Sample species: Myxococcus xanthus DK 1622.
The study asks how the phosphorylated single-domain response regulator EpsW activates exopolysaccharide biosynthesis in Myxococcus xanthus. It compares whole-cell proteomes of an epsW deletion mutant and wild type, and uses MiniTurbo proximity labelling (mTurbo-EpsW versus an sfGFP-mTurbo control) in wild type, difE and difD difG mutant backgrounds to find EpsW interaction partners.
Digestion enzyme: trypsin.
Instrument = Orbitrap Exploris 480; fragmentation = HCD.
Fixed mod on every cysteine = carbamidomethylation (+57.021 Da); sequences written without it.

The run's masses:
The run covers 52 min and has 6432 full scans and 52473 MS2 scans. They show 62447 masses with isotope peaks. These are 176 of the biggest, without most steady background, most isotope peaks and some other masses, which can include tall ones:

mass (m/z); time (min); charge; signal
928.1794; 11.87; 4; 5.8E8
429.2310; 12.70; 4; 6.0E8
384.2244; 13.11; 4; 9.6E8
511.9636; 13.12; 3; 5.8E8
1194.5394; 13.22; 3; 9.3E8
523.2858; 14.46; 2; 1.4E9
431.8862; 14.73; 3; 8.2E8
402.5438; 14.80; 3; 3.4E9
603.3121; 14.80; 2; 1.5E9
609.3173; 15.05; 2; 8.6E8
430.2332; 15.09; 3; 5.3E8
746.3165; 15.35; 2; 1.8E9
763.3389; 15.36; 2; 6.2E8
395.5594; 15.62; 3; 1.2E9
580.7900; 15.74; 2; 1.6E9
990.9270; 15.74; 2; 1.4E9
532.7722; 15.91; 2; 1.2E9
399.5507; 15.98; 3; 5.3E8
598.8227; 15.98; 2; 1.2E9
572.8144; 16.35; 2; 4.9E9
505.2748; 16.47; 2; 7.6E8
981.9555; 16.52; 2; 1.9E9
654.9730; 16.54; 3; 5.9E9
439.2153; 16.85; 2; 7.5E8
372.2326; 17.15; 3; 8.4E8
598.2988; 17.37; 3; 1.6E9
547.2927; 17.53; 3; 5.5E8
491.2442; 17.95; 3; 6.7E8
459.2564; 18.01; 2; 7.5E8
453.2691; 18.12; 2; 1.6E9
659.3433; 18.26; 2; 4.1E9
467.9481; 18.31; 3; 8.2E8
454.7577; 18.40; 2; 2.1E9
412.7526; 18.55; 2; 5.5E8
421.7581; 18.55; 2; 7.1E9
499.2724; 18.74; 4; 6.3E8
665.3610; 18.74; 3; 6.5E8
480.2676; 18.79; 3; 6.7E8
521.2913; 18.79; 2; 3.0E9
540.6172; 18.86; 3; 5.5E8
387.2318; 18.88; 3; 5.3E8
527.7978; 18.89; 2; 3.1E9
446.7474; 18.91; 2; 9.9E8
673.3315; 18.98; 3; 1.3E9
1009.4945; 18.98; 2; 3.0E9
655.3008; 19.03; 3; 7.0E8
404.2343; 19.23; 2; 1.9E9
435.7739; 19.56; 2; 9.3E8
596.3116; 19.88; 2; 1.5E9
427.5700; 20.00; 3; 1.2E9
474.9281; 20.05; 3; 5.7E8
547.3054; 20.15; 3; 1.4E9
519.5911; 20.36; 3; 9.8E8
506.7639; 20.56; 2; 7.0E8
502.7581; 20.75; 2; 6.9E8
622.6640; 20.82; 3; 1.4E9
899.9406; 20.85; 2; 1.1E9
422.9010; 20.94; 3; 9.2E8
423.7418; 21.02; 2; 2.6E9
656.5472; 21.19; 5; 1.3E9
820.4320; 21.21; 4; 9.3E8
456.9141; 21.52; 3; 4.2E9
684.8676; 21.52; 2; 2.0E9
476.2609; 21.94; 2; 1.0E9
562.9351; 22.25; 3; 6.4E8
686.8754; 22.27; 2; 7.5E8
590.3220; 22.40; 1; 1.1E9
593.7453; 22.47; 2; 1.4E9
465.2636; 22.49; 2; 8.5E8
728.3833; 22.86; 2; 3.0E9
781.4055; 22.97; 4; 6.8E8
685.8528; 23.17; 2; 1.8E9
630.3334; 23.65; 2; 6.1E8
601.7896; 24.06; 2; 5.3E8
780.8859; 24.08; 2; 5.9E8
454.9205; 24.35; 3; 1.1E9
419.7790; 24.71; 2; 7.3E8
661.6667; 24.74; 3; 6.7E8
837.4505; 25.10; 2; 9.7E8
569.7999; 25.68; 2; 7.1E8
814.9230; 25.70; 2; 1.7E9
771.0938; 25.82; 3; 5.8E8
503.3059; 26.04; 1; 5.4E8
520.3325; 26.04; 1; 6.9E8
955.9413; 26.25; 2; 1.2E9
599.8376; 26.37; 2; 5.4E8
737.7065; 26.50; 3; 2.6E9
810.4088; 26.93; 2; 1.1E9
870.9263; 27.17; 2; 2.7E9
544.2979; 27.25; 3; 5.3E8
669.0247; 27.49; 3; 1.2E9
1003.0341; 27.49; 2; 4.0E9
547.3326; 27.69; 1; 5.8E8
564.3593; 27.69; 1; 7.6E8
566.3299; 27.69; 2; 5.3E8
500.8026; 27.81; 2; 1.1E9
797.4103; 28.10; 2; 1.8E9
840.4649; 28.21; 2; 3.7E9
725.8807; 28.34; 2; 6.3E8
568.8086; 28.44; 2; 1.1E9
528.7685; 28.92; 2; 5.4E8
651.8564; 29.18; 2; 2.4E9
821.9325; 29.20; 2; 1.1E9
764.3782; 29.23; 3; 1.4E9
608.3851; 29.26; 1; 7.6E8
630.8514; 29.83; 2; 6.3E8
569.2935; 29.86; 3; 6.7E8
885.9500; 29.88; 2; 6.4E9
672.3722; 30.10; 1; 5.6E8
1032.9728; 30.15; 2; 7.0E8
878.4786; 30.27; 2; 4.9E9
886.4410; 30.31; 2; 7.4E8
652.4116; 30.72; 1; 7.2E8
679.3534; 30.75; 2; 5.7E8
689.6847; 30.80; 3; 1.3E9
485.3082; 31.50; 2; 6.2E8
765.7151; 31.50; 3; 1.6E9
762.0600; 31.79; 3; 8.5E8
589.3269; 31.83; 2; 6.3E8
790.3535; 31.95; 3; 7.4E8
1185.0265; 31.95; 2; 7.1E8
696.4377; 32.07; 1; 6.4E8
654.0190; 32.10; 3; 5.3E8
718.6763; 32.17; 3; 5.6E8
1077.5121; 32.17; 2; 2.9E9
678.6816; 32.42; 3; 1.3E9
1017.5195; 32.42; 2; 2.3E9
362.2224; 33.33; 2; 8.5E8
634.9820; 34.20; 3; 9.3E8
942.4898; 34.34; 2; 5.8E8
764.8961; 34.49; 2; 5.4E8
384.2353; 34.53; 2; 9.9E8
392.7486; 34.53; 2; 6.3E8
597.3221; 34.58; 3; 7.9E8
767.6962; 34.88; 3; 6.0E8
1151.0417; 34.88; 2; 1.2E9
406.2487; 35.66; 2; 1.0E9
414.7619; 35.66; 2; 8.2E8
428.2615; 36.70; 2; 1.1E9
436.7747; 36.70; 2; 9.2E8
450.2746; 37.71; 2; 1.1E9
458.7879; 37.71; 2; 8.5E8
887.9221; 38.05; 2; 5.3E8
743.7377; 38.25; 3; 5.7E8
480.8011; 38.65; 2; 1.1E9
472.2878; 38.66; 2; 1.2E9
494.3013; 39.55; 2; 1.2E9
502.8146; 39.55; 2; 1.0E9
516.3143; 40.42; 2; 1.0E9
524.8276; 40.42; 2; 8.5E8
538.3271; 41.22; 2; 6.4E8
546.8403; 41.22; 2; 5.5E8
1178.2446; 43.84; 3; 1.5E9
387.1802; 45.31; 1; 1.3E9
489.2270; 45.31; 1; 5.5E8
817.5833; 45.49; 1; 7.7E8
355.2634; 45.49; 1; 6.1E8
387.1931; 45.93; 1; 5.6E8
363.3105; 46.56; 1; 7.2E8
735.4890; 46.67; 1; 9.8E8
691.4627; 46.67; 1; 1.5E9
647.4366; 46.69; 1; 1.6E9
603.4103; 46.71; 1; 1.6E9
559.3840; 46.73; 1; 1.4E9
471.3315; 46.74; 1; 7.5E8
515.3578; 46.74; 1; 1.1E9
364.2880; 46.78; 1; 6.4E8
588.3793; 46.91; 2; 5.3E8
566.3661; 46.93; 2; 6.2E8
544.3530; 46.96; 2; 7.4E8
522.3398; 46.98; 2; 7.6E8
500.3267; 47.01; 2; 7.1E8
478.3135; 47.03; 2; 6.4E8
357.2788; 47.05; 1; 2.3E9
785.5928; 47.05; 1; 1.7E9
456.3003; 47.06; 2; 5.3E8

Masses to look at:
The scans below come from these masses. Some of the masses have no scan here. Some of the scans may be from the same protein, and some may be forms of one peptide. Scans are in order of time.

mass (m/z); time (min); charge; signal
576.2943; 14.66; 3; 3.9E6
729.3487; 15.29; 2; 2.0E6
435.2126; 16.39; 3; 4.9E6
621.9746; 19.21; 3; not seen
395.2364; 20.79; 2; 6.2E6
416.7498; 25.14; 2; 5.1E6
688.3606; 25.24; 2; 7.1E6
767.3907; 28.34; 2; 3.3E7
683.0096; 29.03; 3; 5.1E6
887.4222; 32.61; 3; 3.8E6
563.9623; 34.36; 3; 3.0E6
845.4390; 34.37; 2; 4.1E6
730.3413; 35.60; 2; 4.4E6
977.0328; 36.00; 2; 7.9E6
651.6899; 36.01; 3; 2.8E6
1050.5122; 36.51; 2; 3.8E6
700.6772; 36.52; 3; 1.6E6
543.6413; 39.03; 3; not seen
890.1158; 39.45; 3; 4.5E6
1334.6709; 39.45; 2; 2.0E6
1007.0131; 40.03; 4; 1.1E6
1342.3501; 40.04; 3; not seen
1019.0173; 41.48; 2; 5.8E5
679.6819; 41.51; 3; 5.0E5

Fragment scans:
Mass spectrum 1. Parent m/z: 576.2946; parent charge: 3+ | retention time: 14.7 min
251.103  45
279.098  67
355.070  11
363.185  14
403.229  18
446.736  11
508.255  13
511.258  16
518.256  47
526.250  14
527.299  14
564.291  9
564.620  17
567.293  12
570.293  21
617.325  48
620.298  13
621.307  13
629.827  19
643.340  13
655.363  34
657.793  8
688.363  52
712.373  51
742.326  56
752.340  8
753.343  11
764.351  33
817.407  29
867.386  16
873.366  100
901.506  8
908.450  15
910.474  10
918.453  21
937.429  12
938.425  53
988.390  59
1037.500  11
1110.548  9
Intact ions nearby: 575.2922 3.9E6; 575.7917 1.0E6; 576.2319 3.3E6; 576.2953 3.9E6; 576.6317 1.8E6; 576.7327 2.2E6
Best hit: LREGAQGPTEAVDVER
Estimated probability: 99%
Runners-up: none in contention
Source protein: ATP-dependent metalloprotease, FtsH family (MXAN_2898, Q1D8B4)
Annotation: y3 (403.229) | b9-H2O++ (446.736) | y9++ (508.255) | b10-H2O++ (511.258) | y4 (518.256) | b5 (527.299) | parent-H2O+++ (570.293) | y5 (617.325) | y6 (688.363) | b7 (712.373) | y7 (817.407) | b9 (910.474) | y8 (918.453) | b11 (1110.548)
Further peaks fit a co-eluting peptide: YDMSEYSEK [z=2] - b2 (279.098) | y3 (363.185) | y4 (526.250) | y6 (742.326) | y7 (873.366) | y8 (988.390)

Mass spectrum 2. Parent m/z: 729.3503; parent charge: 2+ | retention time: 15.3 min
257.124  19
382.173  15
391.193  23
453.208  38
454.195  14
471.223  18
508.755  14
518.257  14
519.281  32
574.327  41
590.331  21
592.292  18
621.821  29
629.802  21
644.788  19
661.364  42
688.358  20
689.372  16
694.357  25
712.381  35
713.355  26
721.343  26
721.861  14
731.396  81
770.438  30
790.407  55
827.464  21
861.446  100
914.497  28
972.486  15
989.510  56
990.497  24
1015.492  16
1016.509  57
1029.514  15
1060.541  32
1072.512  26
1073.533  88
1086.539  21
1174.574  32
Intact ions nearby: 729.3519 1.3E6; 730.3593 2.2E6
Best hit: EGAQGPTEAVDVER
Estimated probability: 65%
Runners-up: none in contention
Source protein: ATP-dependent metalloprotease, FtsH family (MXAN_2898, Q1D8B4), if the peptide is right
Annotation: y4 (518.257) | y11-NH3++ (592.292) | y6 (688.358) | y9 (1015.492) | y10 (1072.512)

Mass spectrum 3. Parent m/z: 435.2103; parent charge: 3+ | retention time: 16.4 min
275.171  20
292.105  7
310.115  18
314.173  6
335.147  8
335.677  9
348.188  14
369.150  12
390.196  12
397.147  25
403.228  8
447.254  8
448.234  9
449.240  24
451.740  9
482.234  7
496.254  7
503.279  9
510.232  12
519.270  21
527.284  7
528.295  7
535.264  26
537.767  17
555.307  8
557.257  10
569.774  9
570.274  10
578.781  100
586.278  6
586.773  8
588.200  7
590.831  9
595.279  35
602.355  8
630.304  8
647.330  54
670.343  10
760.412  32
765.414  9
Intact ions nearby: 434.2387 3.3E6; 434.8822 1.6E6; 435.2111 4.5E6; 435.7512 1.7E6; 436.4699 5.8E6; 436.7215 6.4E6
Best hit: FSGDHIQALCR
Estimated probability: 99%
Runners-up: none in contention
Source protein: ATP-dependent metalloprotease, FtsH family (MXAN_2898, Q1D8B4)
Annotation: internal GDH (310.115) | y2 (335.147) | internal SGDH (397.147) | y3 (448.234) | y7++ (449.240) | y4 (519.270) | y9++ (535.264) | y10-H2O++ (569.774) | y10-H2O++ isotope (570.274) | y10++ (578.781) | y5-NH3 (630.304) | y5 (647.330) | y6 (760.412)

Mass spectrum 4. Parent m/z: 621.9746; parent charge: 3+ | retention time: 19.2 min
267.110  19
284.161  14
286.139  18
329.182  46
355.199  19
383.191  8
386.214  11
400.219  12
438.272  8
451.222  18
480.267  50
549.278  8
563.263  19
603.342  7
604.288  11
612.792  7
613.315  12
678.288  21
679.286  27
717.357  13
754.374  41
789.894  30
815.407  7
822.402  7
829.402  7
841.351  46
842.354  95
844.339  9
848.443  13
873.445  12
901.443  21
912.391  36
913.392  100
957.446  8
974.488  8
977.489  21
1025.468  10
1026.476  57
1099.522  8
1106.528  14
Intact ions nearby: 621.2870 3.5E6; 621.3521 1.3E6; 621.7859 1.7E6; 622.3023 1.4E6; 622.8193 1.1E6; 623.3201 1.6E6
Best hit: GDLAGSLGHVQYADPAHR
Estimated probability: 90%
Runners-up: none in contention
Source protein: ATP-dependent metalloprotease, FtsH family (MXAN_2898, Q1D8B4)
Annotation: b3 (286.139) | y4 (480.267) | y13-NH3++ (717.357) | y14++ (754.374) | y15++ (789.894) | y7 (829.402) | y8 (957.446)

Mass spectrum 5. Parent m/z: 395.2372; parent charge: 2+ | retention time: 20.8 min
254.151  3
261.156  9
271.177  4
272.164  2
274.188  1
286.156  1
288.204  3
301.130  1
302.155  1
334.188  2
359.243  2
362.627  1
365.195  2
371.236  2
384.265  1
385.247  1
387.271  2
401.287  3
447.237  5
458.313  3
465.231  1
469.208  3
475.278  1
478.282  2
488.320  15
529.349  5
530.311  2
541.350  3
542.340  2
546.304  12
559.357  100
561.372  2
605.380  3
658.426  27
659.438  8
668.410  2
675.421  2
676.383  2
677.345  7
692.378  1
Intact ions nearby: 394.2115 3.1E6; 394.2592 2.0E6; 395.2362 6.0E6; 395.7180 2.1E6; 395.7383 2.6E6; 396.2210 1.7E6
Best hit: MVASLIR
Estimated probability: 99%
Runners-up: none in contention
Source protein: General secretion pathway protein E, N-terminal domain protein (MXAN_4666, Q1D3E1)
Annotation: internal ASL-H2O (254.151) | y2-NH3 (271.177) | internal ASL (272.164) | y2 (288.204) | b3 (302.155) | y3-NH3 (384.265) | internal ASLI (385.247) | y3 (401.287) | y4 (488.320) | y5-H2O (541.350) | y5 (559.357) | y6 (658.426)

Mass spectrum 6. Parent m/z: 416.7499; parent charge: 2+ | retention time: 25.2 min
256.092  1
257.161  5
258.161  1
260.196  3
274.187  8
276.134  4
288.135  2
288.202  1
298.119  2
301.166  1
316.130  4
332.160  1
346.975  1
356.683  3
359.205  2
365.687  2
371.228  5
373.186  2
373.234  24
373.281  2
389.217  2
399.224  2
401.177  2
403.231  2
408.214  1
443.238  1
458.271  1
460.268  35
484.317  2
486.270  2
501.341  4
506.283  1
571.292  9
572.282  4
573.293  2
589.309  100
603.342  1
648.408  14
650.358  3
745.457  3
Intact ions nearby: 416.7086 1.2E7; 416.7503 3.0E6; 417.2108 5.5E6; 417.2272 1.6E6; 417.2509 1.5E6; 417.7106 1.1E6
Best hit: SPFQILK
Estimated probability: 99%
Runners-up: none in contention
Source protein: Diacylglyceryl transferase (BHS09_00955, A0AAE6FUI8)
Annotation: y2 (260.196) | b3 (332.160) | internal PFQ (373.186) | y6++ (373.234) | y3 (373.281) | internal FQI (389.217) | y4-NH3 (484.317) | internal PFQI (486.270) | y4 (501.341) | y5 (648.408) | y6 (745.457)

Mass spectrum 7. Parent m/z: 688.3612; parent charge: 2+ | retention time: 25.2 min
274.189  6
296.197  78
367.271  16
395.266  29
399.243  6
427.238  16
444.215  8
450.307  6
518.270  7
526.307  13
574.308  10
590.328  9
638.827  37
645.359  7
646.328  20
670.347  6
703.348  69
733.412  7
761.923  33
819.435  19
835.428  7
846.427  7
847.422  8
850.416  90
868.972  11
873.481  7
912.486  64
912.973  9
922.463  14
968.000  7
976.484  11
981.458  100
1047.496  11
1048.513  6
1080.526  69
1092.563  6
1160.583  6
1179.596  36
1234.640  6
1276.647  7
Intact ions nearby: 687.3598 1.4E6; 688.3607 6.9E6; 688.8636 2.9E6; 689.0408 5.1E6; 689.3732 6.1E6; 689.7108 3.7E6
Best hit: VPVVMFGGAAQGSR
Estimated probability: 99%
Runners-up: none in contention
Source protein: General secretion pathway protein E, N-terminal domain protein (MXAN_4666, Q1D3E1)
Annotation: b3 (296.197) | a4 (367.271) | b4 (395.266) | internal PVVM (427.238) | y5 (518.270) | b5 (526.307) | internal PVVMF (574.308) | y13++ (638.827) | y7 (646.328) | y8 (703.348) | y9 (850.416) | y10 (981.458) | y11 (1080.526) | y12 (1179.596) | y13 (1276.647)

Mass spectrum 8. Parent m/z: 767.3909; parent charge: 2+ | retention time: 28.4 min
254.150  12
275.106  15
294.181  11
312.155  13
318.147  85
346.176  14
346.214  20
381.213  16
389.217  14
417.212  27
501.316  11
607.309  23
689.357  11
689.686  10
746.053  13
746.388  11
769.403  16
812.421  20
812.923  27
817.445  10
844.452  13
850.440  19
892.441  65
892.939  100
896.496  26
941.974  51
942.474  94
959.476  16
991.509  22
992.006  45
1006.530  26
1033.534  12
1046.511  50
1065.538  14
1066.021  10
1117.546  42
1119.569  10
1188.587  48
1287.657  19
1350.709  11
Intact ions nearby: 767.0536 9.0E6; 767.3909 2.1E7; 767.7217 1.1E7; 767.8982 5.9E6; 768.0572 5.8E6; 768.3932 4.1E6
Best hit: VFVAASDDLDAALAR
Estimated probability: 90%
Runners-up: none in contention
Source protein: General secretion pathway protein E, N-terminal domain protein (MXAN_4666, Q1D3E1)
Annotation: b3 (346.214) | internal FVAA (389.217) | y5 (501.316) | y8 (844.452) | y9 (959.476) | y10 (1046.511) | y11 (1117.546) | y12 (1188.587) | y13 (1287.657)

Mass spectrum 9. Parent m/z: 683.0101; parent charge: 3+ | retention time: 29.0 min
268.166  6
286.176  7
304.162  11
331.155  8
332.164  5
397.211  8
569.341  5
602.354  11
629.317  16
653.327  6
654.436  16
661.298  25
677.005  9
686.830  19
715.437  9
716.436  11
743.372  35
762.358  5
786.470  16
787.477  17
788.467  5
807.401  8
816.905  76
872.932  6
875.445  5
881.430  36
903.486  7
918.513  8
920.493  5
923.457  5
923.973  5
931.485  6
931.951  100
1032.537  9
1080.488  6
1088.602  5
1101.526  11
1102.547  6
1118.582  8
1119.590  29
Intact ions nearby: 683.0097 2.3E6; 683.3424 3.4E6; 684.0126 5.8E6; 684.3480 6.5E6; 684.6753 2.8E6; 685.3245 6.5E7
Best hit: ALTEFLDRPELTPMEER
Estimated probability: 99%
Runners-up: none in contention
Source protein: ATP-dependent metalloprotease, FtsH family (MXAN_2898, Q1D8B4)
Annotation: b3-H2O (268.166) | b3 (286.176) | y2 (304.162) | y5++ (331.155) | b4-H2O (397.211) | y10++ (629.317) | y5 (661.298) | parent-H2O+++ (677.005) | y11++ (686.830) | y12++ (743.372) | y13++ (816.905) | y14++ (881.430) | y15++ (931.951) | y9 (1101.526)

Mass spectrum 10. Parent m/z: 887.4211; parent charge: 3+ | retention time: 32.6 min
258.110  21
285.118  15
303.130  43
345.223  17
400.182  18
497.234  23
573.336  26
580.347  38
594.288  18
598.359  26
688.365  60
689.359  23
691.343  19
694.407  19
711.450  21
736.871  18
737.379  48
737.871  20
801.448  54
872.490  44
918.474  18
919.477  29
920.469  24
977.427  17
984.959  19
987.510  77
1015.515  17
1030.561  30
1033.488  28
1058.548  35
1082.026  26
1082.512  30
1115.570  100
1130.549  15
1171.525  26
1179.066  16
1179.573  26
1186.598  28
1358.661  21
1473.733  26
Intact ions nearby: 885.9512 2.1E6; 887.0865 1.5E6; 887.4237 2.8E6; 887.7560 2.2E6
Best hit: GSASPPPPPPEATDGDAGADALDDLLGR picked at isotope +1
Estimated probability: 99%
Runners-up: none in contention
Source protein: General secretion pathway protein E, N-terminal domain protein (MXAN_4666, Q1D3E1)
Annotation: internal ADA (258.110) | b4-H2O (285.118) | b4 (303.130) | y3 (345.223) | b5 (400.182) | b6 (497.234) | y5 (573.336) | b7 (594.288) | y6 (688.365) | b8 (691.343) | y7 (801.448) | y8 (872.490) | y20++ (984.959) | y9 (987.510) | y21++ (1033.488) | y10 (1058.548) | y22++ (1082.026) | y11 (1115.570) | y23++ (1130.549) | y24++ (1179.066) | y24++ isotope (1179.573) | y12 (1186.598) | y14 (1358.661)

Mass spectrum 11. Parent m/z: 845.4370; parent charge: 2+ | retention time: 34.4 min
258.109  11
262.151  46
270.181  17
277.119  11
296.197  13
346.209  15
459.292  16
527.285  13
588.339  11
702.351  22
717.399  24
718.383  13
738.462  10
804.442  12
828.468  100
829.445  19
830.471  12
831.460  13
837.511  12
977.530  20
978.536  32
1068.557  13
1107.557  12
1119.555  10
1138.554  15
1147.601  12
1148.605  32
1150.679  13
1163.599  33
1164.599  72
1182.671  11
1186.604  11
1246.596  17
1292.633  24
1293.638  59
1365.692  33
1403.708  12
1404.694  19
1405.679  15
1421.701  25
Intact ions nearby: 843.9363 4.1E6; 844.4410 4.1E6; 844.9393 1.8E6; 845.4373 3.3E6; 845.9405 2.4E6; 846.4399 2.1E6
Best hit: GVIQEGEFLEELAQK
Estimated probability: 99%
Runners-up: none in contention
Source protein: General secretion pathway protein E, N-terminal domain protein (MXAN_4666, Q1D3E1)
Annotation: b3 (270.181) | y3 (346.209) | y4 (459.292) | b5 (527.285) | y5 (588.339) | y12-NH3++ (702.351) | y7 (830.471) | y8 (977.530) | y10 (1163.599) | y11 (1292.633)

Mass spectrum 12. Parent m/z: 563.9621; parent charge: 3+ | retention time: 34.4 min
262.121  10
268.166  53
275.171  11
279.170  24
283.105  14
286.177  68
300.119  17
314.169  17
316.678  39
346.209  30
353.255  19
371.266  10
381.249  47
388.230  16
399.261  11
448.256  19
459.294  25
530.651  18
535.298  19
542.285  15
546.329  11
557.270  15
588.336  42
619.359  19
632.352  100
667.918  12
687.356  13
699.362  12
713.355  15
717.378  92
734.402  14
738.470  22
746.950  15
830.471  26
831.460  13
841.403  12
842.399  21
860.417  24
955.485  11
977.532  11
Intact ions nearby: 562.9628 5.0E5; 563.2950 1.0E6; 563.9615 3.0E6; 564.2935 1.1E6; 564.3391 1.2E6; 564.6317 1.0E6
Same neutral mass as scan 11, in a different charge state and at about the same time. Recurring here: that scan's y3, y4, y5, y7 and y8.
Best hit: GVIQEGEFLEELAQK
Estimated probability: 99%
Runners-up: none in contention
Source protein: General secretion pathway protein E, N-terminal domain protein (MXAN_4666, Q1D3E1)
Annotation: y2 (275.171) | y3 (346.209) | y4 (459.294) | y5 (588.336) | y6-H2O (699.362) | b7 (713.355) | y6 (717.378) | y7 (830.471) | b8-H2O (842.399) | b8 (860.417) | b9-H2O (955.485) | y8 (977.532)
Further peaks fit a co-eluting peptide: AIELDPSDLTPFVNR [z=3] - b3 (314.169) | y3 (388.230) | y4 (535.298) | b5 (542.285) | y5 (632.352)

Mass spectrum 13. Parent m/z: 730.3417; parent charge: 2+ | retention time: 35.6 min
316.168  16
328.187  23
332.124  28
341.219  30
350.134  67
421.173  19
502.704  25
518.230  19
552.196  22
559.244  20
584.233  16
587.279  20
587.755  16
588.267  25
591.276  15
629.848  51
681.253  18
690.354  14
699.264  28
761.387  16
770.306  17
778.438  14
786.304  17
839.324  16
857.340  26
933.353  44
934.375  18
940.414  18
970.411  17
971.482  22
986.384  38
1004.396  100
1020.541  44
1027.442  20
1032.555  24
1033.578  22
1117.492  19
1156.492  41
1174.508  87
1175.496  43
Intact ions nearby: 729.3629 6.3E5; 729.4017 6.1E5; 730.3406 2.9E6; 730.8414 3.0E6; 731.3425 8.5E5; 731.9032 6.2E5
Best hit: FSDYADSFALGVAP
Estimated probability: 99%
Runners-up: none in contention
Source protein: Diacylglyceryl transferase (BHS09_00955, A0AAE6FUI8)
Annotation: b3-H2O (332.124) | internal ALGV (341.219) | b3 (350.134) | internal ADSF (421.173) | b5 (584.233) | b6-H2O (681.253) | b6 (699.264) | b7 (786.304) | b8 (933.353) | b9-H2O (986.384) | b9 (1004.396) | b10 (1117.492) | b11-H2O (1156.492) | b11 (1174.508)

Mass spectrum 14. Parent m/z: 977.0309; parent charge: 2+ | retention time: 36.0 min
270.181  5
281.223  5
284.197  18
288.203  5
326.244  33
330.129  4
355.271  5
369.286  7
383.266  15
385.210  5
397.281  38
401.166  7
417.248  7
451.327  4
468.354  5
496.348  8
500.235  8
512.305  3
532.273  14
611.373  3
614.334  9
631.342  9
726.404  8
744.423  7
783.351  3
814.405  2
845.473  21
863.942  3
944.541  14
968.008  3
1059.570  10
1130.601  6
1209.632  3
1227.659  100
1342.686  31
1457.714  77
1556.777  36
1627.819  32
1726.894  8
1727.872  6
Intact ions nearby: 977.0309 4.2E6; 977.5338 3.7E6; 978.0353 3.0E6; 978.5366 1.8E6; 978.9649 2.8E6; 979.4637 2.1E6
Best hit: ILVAVDDPADVTLVDELR
Estimated probability: 99%
Runners-up: none in contention
Source protein: General secretion pathway protein E, N-terminal domain protein (MXAN_4666, Q1D3E1)
Annotation: internal VAV (270.181) | internal LVA (284.197) | y2 (288.203) | b3 (326.244) | internal VDD (330.129) | a4 (369.286) | internal LVAV (383.266) | internal VAVD (385.210) | b4 (397.281) | internal AVDD (401.166) | y3 (417.248) | a5 (468.354) | b5 (496.348) | y4 (532.273) | b6 (611.373) | y11++ (614.334) | y5 (631.342) | b7 (726.404) | y6 (744.423) | y15++ (814.405) | y7 (845.473) | y16++ (863.942) | y8 (944.541) | y9 (1059.570) | y10 (1130.601) | b12 (1209.632) | y11 (1227.659) | y12 (1342.686) | y13 (1457.714) | y14 (1556.777) | y15 (1627.819) | y16 (1726.894)

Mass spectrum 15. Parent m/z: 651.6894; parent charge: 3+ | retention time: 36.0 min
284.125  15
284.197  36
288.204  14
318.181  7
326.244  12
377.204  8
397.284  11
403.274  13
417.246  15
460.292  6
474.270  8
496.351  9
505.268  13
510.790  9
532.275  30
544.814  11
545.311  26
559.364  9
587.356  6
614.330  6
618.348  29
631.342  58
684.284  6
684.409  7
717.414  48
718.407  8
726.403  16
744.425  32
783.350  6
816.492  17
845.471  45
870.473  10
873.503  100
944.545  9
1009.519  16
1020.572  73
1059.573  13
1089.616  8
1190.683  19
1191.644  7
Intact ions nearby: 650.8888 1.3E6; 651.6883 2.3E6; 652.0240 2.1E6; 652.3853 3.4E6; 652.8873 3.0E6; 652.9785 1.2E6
Same neutral mass as scan 14, at another charge and at about the same time. Shared peaks include scan 14's y3, y4, y5, y6, y7, y8, y9 and y11++.
Best hit: ILVAVDDPADVTLVDELR
Estimated probability: 99%
Runners-up: none in contention
Source protein: General secretion pathway protein E, N-terminal domain protein (MXAN_4666, Q1D3E1)
Annotation: internal DPA (284.125) | y2 (288.204) | b3 (326.244) | b4 (397.284) | y3 (417.246) | b5 (496.351) | y4 (532.275) | y11++ (614.330) | y5 (631.342) | b7 (726.403) | y6 (744.425) | y7 (845.471) | y8 (944.545) | b10 (1009.519) | y9 (1059.573) | b12-H2O (1191.644)
Further peaks fit a co-eluting peptide: LGLFGVVLQETK [z=2] - b3 (284.197) | y3 (377.204) | b6 (587.356) | y5 (618.348) | y6 (717.414) | y8 (873.503) | y9 (1020.572) | y11 (1190.683)

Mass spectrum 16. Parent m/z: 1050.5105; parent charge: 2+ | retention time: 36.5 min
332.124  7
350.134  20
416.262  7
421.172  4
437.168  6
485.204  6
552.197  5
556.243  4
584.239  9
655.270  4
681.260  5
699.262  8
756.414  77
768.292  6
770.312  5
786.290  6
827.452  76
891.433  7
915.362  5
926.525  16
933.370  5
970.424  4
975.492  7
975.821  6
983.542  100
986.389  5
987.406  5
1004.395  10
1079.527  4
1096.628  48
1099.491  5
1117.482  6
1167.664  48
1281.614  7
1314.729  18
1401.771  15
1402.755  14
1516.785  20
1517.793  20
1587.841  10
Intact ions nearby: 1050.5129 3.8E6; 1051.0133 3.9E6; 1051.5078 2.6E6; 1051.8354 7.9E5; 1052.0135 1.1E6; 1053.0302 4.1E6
Against scan 13, this peptide measures about 640.34 Da heavier. The peaks in common include scan 13's b3, b5, b6, b7, b8, b9 and b10.
Best hit: FSDYADSFALGVAPGWAVAR
Estimated probability: 99%
Runners-up: none in contention
Source protein: Diacylglyceryl transferase (BHS09_00955, A0AAE6FUI8)
Annotation: b3-H2O (332.124) | b3 (350.134) | y4 (416.262) | internal ADSF (421.172) | internal SDYA (437.168) | a5 (556.243) | b5 (584.239) | b6-H2O (681.260) | b6 (699.262) | y7 (756.414) | b7-H2O (768.292) | b7 (786.290) | y8 (827.452) | b8-H2O (915.362) | y9 (926.525) | b8 (933.370) | y10 (983.542) | b9-H2O (986.389) | b9 (1004.395) | y11 (1096.628) | b10 (1117.482) | y12 (1167.664) | y13 (1314.729) | y14 (1401.771) | y15 (1516.785) | y15 isotope (1517.793) | y16 (1587.841)

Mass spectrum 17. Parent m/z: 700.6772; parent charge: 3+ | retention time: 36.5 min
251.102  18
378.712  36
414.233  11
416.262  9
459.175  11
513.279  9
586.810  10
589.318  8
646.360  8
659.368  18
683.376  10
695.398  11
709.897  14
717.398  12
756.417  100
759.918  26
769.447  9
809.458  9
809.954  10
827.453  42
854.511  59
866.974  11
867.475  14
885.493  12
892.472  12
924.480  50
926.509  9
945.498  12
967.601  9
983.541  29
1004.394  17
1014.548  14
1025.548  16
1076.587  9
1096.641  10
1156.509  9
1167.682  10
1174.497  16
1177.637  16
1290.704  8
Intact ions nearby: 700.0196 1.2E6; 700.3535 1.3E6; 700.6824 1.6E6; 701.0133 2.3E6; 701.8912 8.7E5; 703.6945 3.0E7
The same neutral mass as scan 16, in a different charge state and at about the same time. Shared peaks include that scan's b9, y4, y7, y8, y9, y10, y11 and y12.
Best hit: FSDYADSFALGVAPGWAVAR
Estimated probability: 90%
Runners-up: none in contention
Source protein: Diacylglyceryl transferase (BHS09_00955, A0AAE6FUI8)
Annotation: y7++ (378.712) | y8++ (414.233) | y4 (416.262) | y6 (659.368) | y7 (756.417) | y8 (827.453) | y9 (926.509) | y10 (983.541) | b9 (1004.394) | y11 (1096.641) | b11-H2O (1156.509) | y12 (1167.682) | b11 (1174.497)

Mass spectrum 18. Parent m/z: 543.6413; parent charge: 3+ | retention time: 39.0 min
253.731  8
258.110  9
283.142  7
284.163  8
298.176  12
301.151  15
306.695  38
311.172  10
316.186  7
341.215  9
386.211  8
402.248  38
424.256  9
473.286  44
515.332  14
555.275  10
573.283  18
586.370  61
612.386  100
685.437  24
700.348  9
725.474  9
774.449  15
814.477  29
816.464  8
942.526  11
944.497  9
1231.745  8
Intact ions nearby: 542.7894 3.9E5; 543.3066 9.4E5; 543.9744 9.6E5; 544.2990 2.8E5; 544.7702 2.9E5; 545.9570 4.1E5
Best hit: STLEAAIQEVLAVQR picked at isotope +1
Estimated probability: 99%
Runners-up: none in contention
Source protein: ATP-dependent metalloprotease, FtsH family (MXAN_2898, Q1D8B4)
Annotation: internal QE (258.110) | b3-H2O (284.163) | y3 (402.248) | y4 (473.286) | b6-H2O (555.275) | b6 (573.283) | y5 (586.370) | y6 (685.437) | y7 (814.477) | y8 (942.526)

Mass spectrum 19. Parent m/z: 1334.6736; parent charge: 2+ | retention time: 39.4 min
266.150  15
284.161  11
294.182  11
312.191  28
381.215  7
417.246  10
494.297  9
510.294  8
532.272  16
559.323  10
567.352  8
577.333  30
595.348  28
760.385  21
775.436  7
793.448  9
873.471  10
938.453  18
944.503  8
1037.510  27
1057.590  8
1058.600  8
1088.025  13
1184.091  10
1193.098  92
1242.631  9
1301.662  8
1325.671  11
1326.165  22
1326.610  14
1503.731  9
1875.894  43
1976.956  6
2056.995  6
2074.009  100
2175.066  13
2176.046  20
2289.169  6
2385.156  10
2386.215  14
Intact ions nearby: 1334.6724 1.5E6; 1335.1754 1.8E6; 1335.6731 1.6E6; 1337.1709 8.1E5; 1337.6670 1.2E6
Best hit: PSVPLTPTPQFSDEDLAILDDIER
Estimated probability: 99%
Runners-up: none in contention
Source protein: General secretion pathway protein E, N-terminal domain protein (MXAN_4666, Q1D3E1)
Annotation: b3-H2O (266.150) | b3 (284.161) | internal PLT-H2O (294.182) | internal PLT (312.191) | b4 (381.215) | y3 (417.246) | b5 (494.297) | internal PLTPT (510.294) | y4 (532.272) | a6 (567.352) | b6-H2O (577.333) | b6 (595.348) | y6 (760.385) | b8-H2O (775.436) | b8 (793.448) | y7 (873.471) | y16++ (938.453) | y8 (944.503) | y18++ (1037.510) | y9 (1057.590) | y9 isotope (1058.600) | y19++ (1088.025) | y21-H2O++ (1184.091) | y21++ (1193.098) | y22++ (1242.631) | y11 (1301.662) | parent-H2O++ (1325.671) | parent-NH3++ (1326.165) | y13 (1503.731) | y16 (1875.894) | y17 (1976.956) | y18-NH3 (2056.995) | y18 (2074.009) | y19 (2175.066) | y21 (2385.156)

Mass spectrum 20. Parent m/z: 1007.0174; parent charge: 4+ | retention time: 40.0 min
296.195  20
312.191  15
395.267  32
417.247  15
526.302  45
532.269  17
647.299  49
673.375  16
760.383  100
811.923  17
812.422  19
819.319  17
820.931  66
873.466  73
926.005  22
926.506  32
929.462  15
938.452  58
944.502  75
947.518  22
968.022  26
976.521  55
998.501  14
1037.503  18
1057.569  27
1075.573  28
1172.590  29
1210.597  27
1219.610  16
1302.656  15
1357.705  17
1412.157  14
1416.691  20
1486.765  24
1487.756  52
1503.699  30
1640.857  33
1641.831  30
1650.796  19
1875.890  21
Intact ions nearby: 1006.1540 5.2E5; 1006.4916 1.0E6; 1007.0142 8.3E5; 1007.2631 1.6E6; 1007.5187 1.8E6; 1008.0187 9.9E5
Compared with scan 19, the neutral mass is about 1356.71 Da heavier. Recurring here: scan 19's y4, y6, y7, y8, y13, y16, y16++ and y18++. Moved by the same mass: that scan's b3 to 1640.857 (b17 here).
Best hit: VPVVMFGGAAQGSRPSVPLTPTPQFSDEDLAILDDIER
Estimated probability: 99%
Runners-up: none in contention
Source protein: General secretion pathway protein E, N-terminal domain protein (MXAN_4666, Q1D3E1)
Annotation: b3 (296.195) | internal PLT (312.191) | b4 (395.267) | y3 (417.247) | b5 (526.302) | y4 (532.269) | y5 (647.299) | b6 (673.375) | y6 (760.383) | b17-H2O++ (811.923) | b17-NH3++ (812.422) | b17++ (820.931) | y7 (873.466) | b19++ (926.005) | y8-H2O (926.506) | y16-H2O++ (929.462) | y16++ (938.452) | y8 (944.502) | b20-NH3++ (968.022) | b20++ (976.521) | y18++ (1037.503) | b11 (1057.569) | b22++ (1075.573) | b14 (1357.705) | y12 (1416.691) | y13 (1503.699) | b17 (1640.857) | y14 (1650.796) | y16 (1875.890)

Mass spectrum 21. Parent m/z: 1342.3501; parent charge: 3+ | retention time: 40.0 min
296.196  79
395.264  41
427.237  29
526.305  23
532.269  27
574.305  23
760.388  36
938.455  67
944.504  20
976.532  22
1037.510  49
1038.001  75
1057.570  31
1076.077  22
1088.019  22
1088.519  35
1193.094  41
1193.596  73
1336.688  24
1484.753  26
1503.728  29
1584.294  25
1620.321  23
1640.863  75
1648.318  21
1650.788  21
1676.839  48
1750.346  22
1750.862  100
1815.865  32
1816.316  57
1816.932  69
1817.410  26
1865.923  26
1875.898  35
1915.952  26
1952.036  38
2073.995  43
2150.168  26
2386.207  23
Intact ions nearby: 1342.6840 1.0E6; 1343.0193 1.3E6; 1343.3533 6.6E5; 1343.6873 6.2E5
Same neutral mass as scan 20, in a different charge state and at about the same time. Recurring here: that scan's y4, y6, y8, y13, y14, y16, y16++ and y18++.
Best hit: VPVVMFGGAAQGSRPSVPLTPTPQFSDEDLAILDDIER
Estimated probability: 90%
Runners-up: none in contention
Source protein: General secretion pathway protein E, N-terminal domain protein (MXAN_4666, Q1D3E1)
Annotation: b3 (296.196) | b4 (395.264) | internal PVVM (427.237) | b5 (526.305) | y4 (532.269) | internal PVVMF (574.305) | y6 (760.388) | y16++ (938.455) | y8 (944.504) | b20++ (976.532) | y18++ (1037.510) | b11 (1057.570) | y19++ (1088.019) | y19++ isotope (1088.519) | y21++ (1193.094) | y21++ isotope (1193.596) | parent-NH3+++ (1336.688) | b29++ (1484.753) | y13 (1503.728) | y29++ (1584.294) | b17 (1640.863) | y31++ (1648.318) | y14 (1650.788) | y32++ (1676.839) | y33++ (1750.346) | y34++ (1815.865) | y16 (1875.898) | b20 (1952.036) | y18 (2073.995) | b22 (2150.168)

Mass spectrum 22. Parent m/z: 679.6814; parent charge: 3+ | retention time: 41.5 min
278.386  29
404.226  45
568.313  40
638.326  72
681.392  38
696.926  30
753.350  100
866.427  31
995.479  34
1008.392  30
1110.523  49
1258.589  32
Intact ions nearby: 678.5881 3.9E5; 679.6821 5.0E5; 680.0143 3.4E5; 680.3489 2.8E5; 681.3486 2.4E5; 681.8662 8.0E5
Best hit: QAAPSIIVFDELDSFASAR
Estimated probability: 90%
Runners-up: none in contention
Source protein: ATP-dependent metalloprotease, FtsH family (MXAN_2898, Q1D8B4)
Annotation: y4 (404.226) | b6 (568.313) | y6 (638.326) | b7 (681.392) | y7 (753.350) | y8 (866.427) | y9 (995.479) | y10 (1110.523)

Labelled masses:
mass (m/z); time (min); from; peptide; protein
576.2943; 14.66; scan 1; LREGAQGPTEAVDVER; ATP-dependent metalloprotease, FtsH family (Q1D8B4)
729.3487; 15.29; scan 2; EGAQGPTEAVDVER (uncertain); ATP-dependent metalloprotease, FtsH family (Q1D8B4), if the peptide is right
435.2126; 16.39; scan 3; FSGDHIQALCR; ATP-dependent metalloprotease, FtsH family (Q1D8B4)
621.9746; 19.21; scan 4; GDLAGSLGHVQYADPAHR; ATP-dependent metalloprotease, FtsH family (Q1D8B4)
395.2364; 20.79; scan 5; MVASLIR; General secretion pathway protein E, N-terminal domain protein (Q1D3E1)
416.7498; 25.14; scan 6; SPFQILK; Diacylglyceryl transferase (A0AAE6FUI8)
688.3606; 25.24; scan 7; VPVVMFGGAAQGSR; General secretion pathway protein E, N-terminal domain protein (Q1D3E1)
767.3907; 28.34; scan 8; VFVAASDDLDAALAR; General secretion pathway protein E, N-terminal domain protein (Q1D3E1)
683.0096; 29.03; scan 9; ALTEFLDRPELTPMEER; ATP-dependent metalloprotease, FtsH family (Q1D8B4)
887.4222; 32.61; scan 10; GSASPPPPPPEATDGDAGADALDDLLGR picked at isotope +1; General secretion pathway protein E, N-terminal domain protein (Q1D3E1)
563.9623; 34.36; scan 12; GVIQEGEFLEELAQK; General secretion pathway protein E, N-terminal domain protein (Q1D3E1)
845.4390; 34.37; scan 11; GVIQEGEFLEELAQK; General secretion pathway protein E, N-terminal domain protein (Q1D3E1)
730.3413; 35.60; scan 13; FSDYADSFALGVAP; Diacylglyceryl transferase (A0AAE6FUI8)
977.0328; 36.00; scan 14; ILVAVDDPADVTLVDELR; General secretion pathway protein E, N-terminal domain protein (Q1D3E1)
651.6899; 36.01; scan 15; ILVAVDDPADVTLVDELR; General secretion pathway protein E, N-terminal domain protein (Q1D3E1)
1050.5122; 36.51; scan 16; FSDYADSFALGVAPGWAVAR; Diacylglyceryl transferase (A0AAE6FUI8)
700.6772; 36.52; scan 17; FSDYADSFALGVAPGWAVAR; Diacylglyceryl transferase (A0AAE6FUI8)
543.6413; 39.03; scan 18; STLEAAIQEVLAVQR picked at isotope +1; ATP-dependent metalloprotease, FtsH family (Q1D8B4)
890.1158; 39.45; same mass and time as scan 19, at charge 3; PSVPLTPTPQFSDEDLAILDDIER; General secretion pathway protein E, N-terminal domain protein (Q1D3E1)
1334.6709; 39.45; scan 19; PSVPLTPTPQFSDEDLAILDDIER; General secretion pathway protein E, N-terminal domain protein (Q1D3E1)
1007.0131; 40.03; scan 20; VPVVMFGGAAQGSRPSVPLTPTPQFSDEDLAILDDIER; General secretion pathway protein E, N-terminal domain protein (Q1D3E1)
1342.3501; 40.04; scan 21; VPVVMFGGAAQGSRPSVPLTPTPQFSDEDLAILDDIER; General secretion pathway protein E, N-terminal domain protein (Q1D3E1)
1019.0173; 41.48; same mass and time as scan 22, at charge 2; QAAPSIIVFDELDSFASAR; ATP-dependent metalloprotease, FtsH family (Q1D8B4)
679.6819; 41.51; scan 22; QAAPSIIVFDELDSFASAR; ATP-dependent metalloprotease, FtsH family (Q1D8B4)

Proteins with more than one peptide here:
- Scans 1, 3, 4, 9, 18 and 22: 6 peptides of ATP-dependent metalloprotease, FtsH family (MXAN_2898, Q1D8B4). These scans cover residues 346-364, 467-477, 484-516, 545-562 and 643-657 of its 706 residues. Scan 2 may belong here too.
- Scans 5, 7, 8, 10, 11, 12, 14, 15, 19, 20 and 21: 8 peptides of General secretion pathway protein E, N-terminal domain protein (MXAN_4666, Q1D3E1). These scans cover residues 101-118, 127-141, 202-229, 256-293, 312-318 and 324-338 of its 338 residues.
- Scans 6, 13, 16 and 17: 3 peptides of Diacylglyceryl transferase (BHS09_00955, A0AAE6FUI8). These scans cover residues 91-97 and 126-145 of its 280 residues.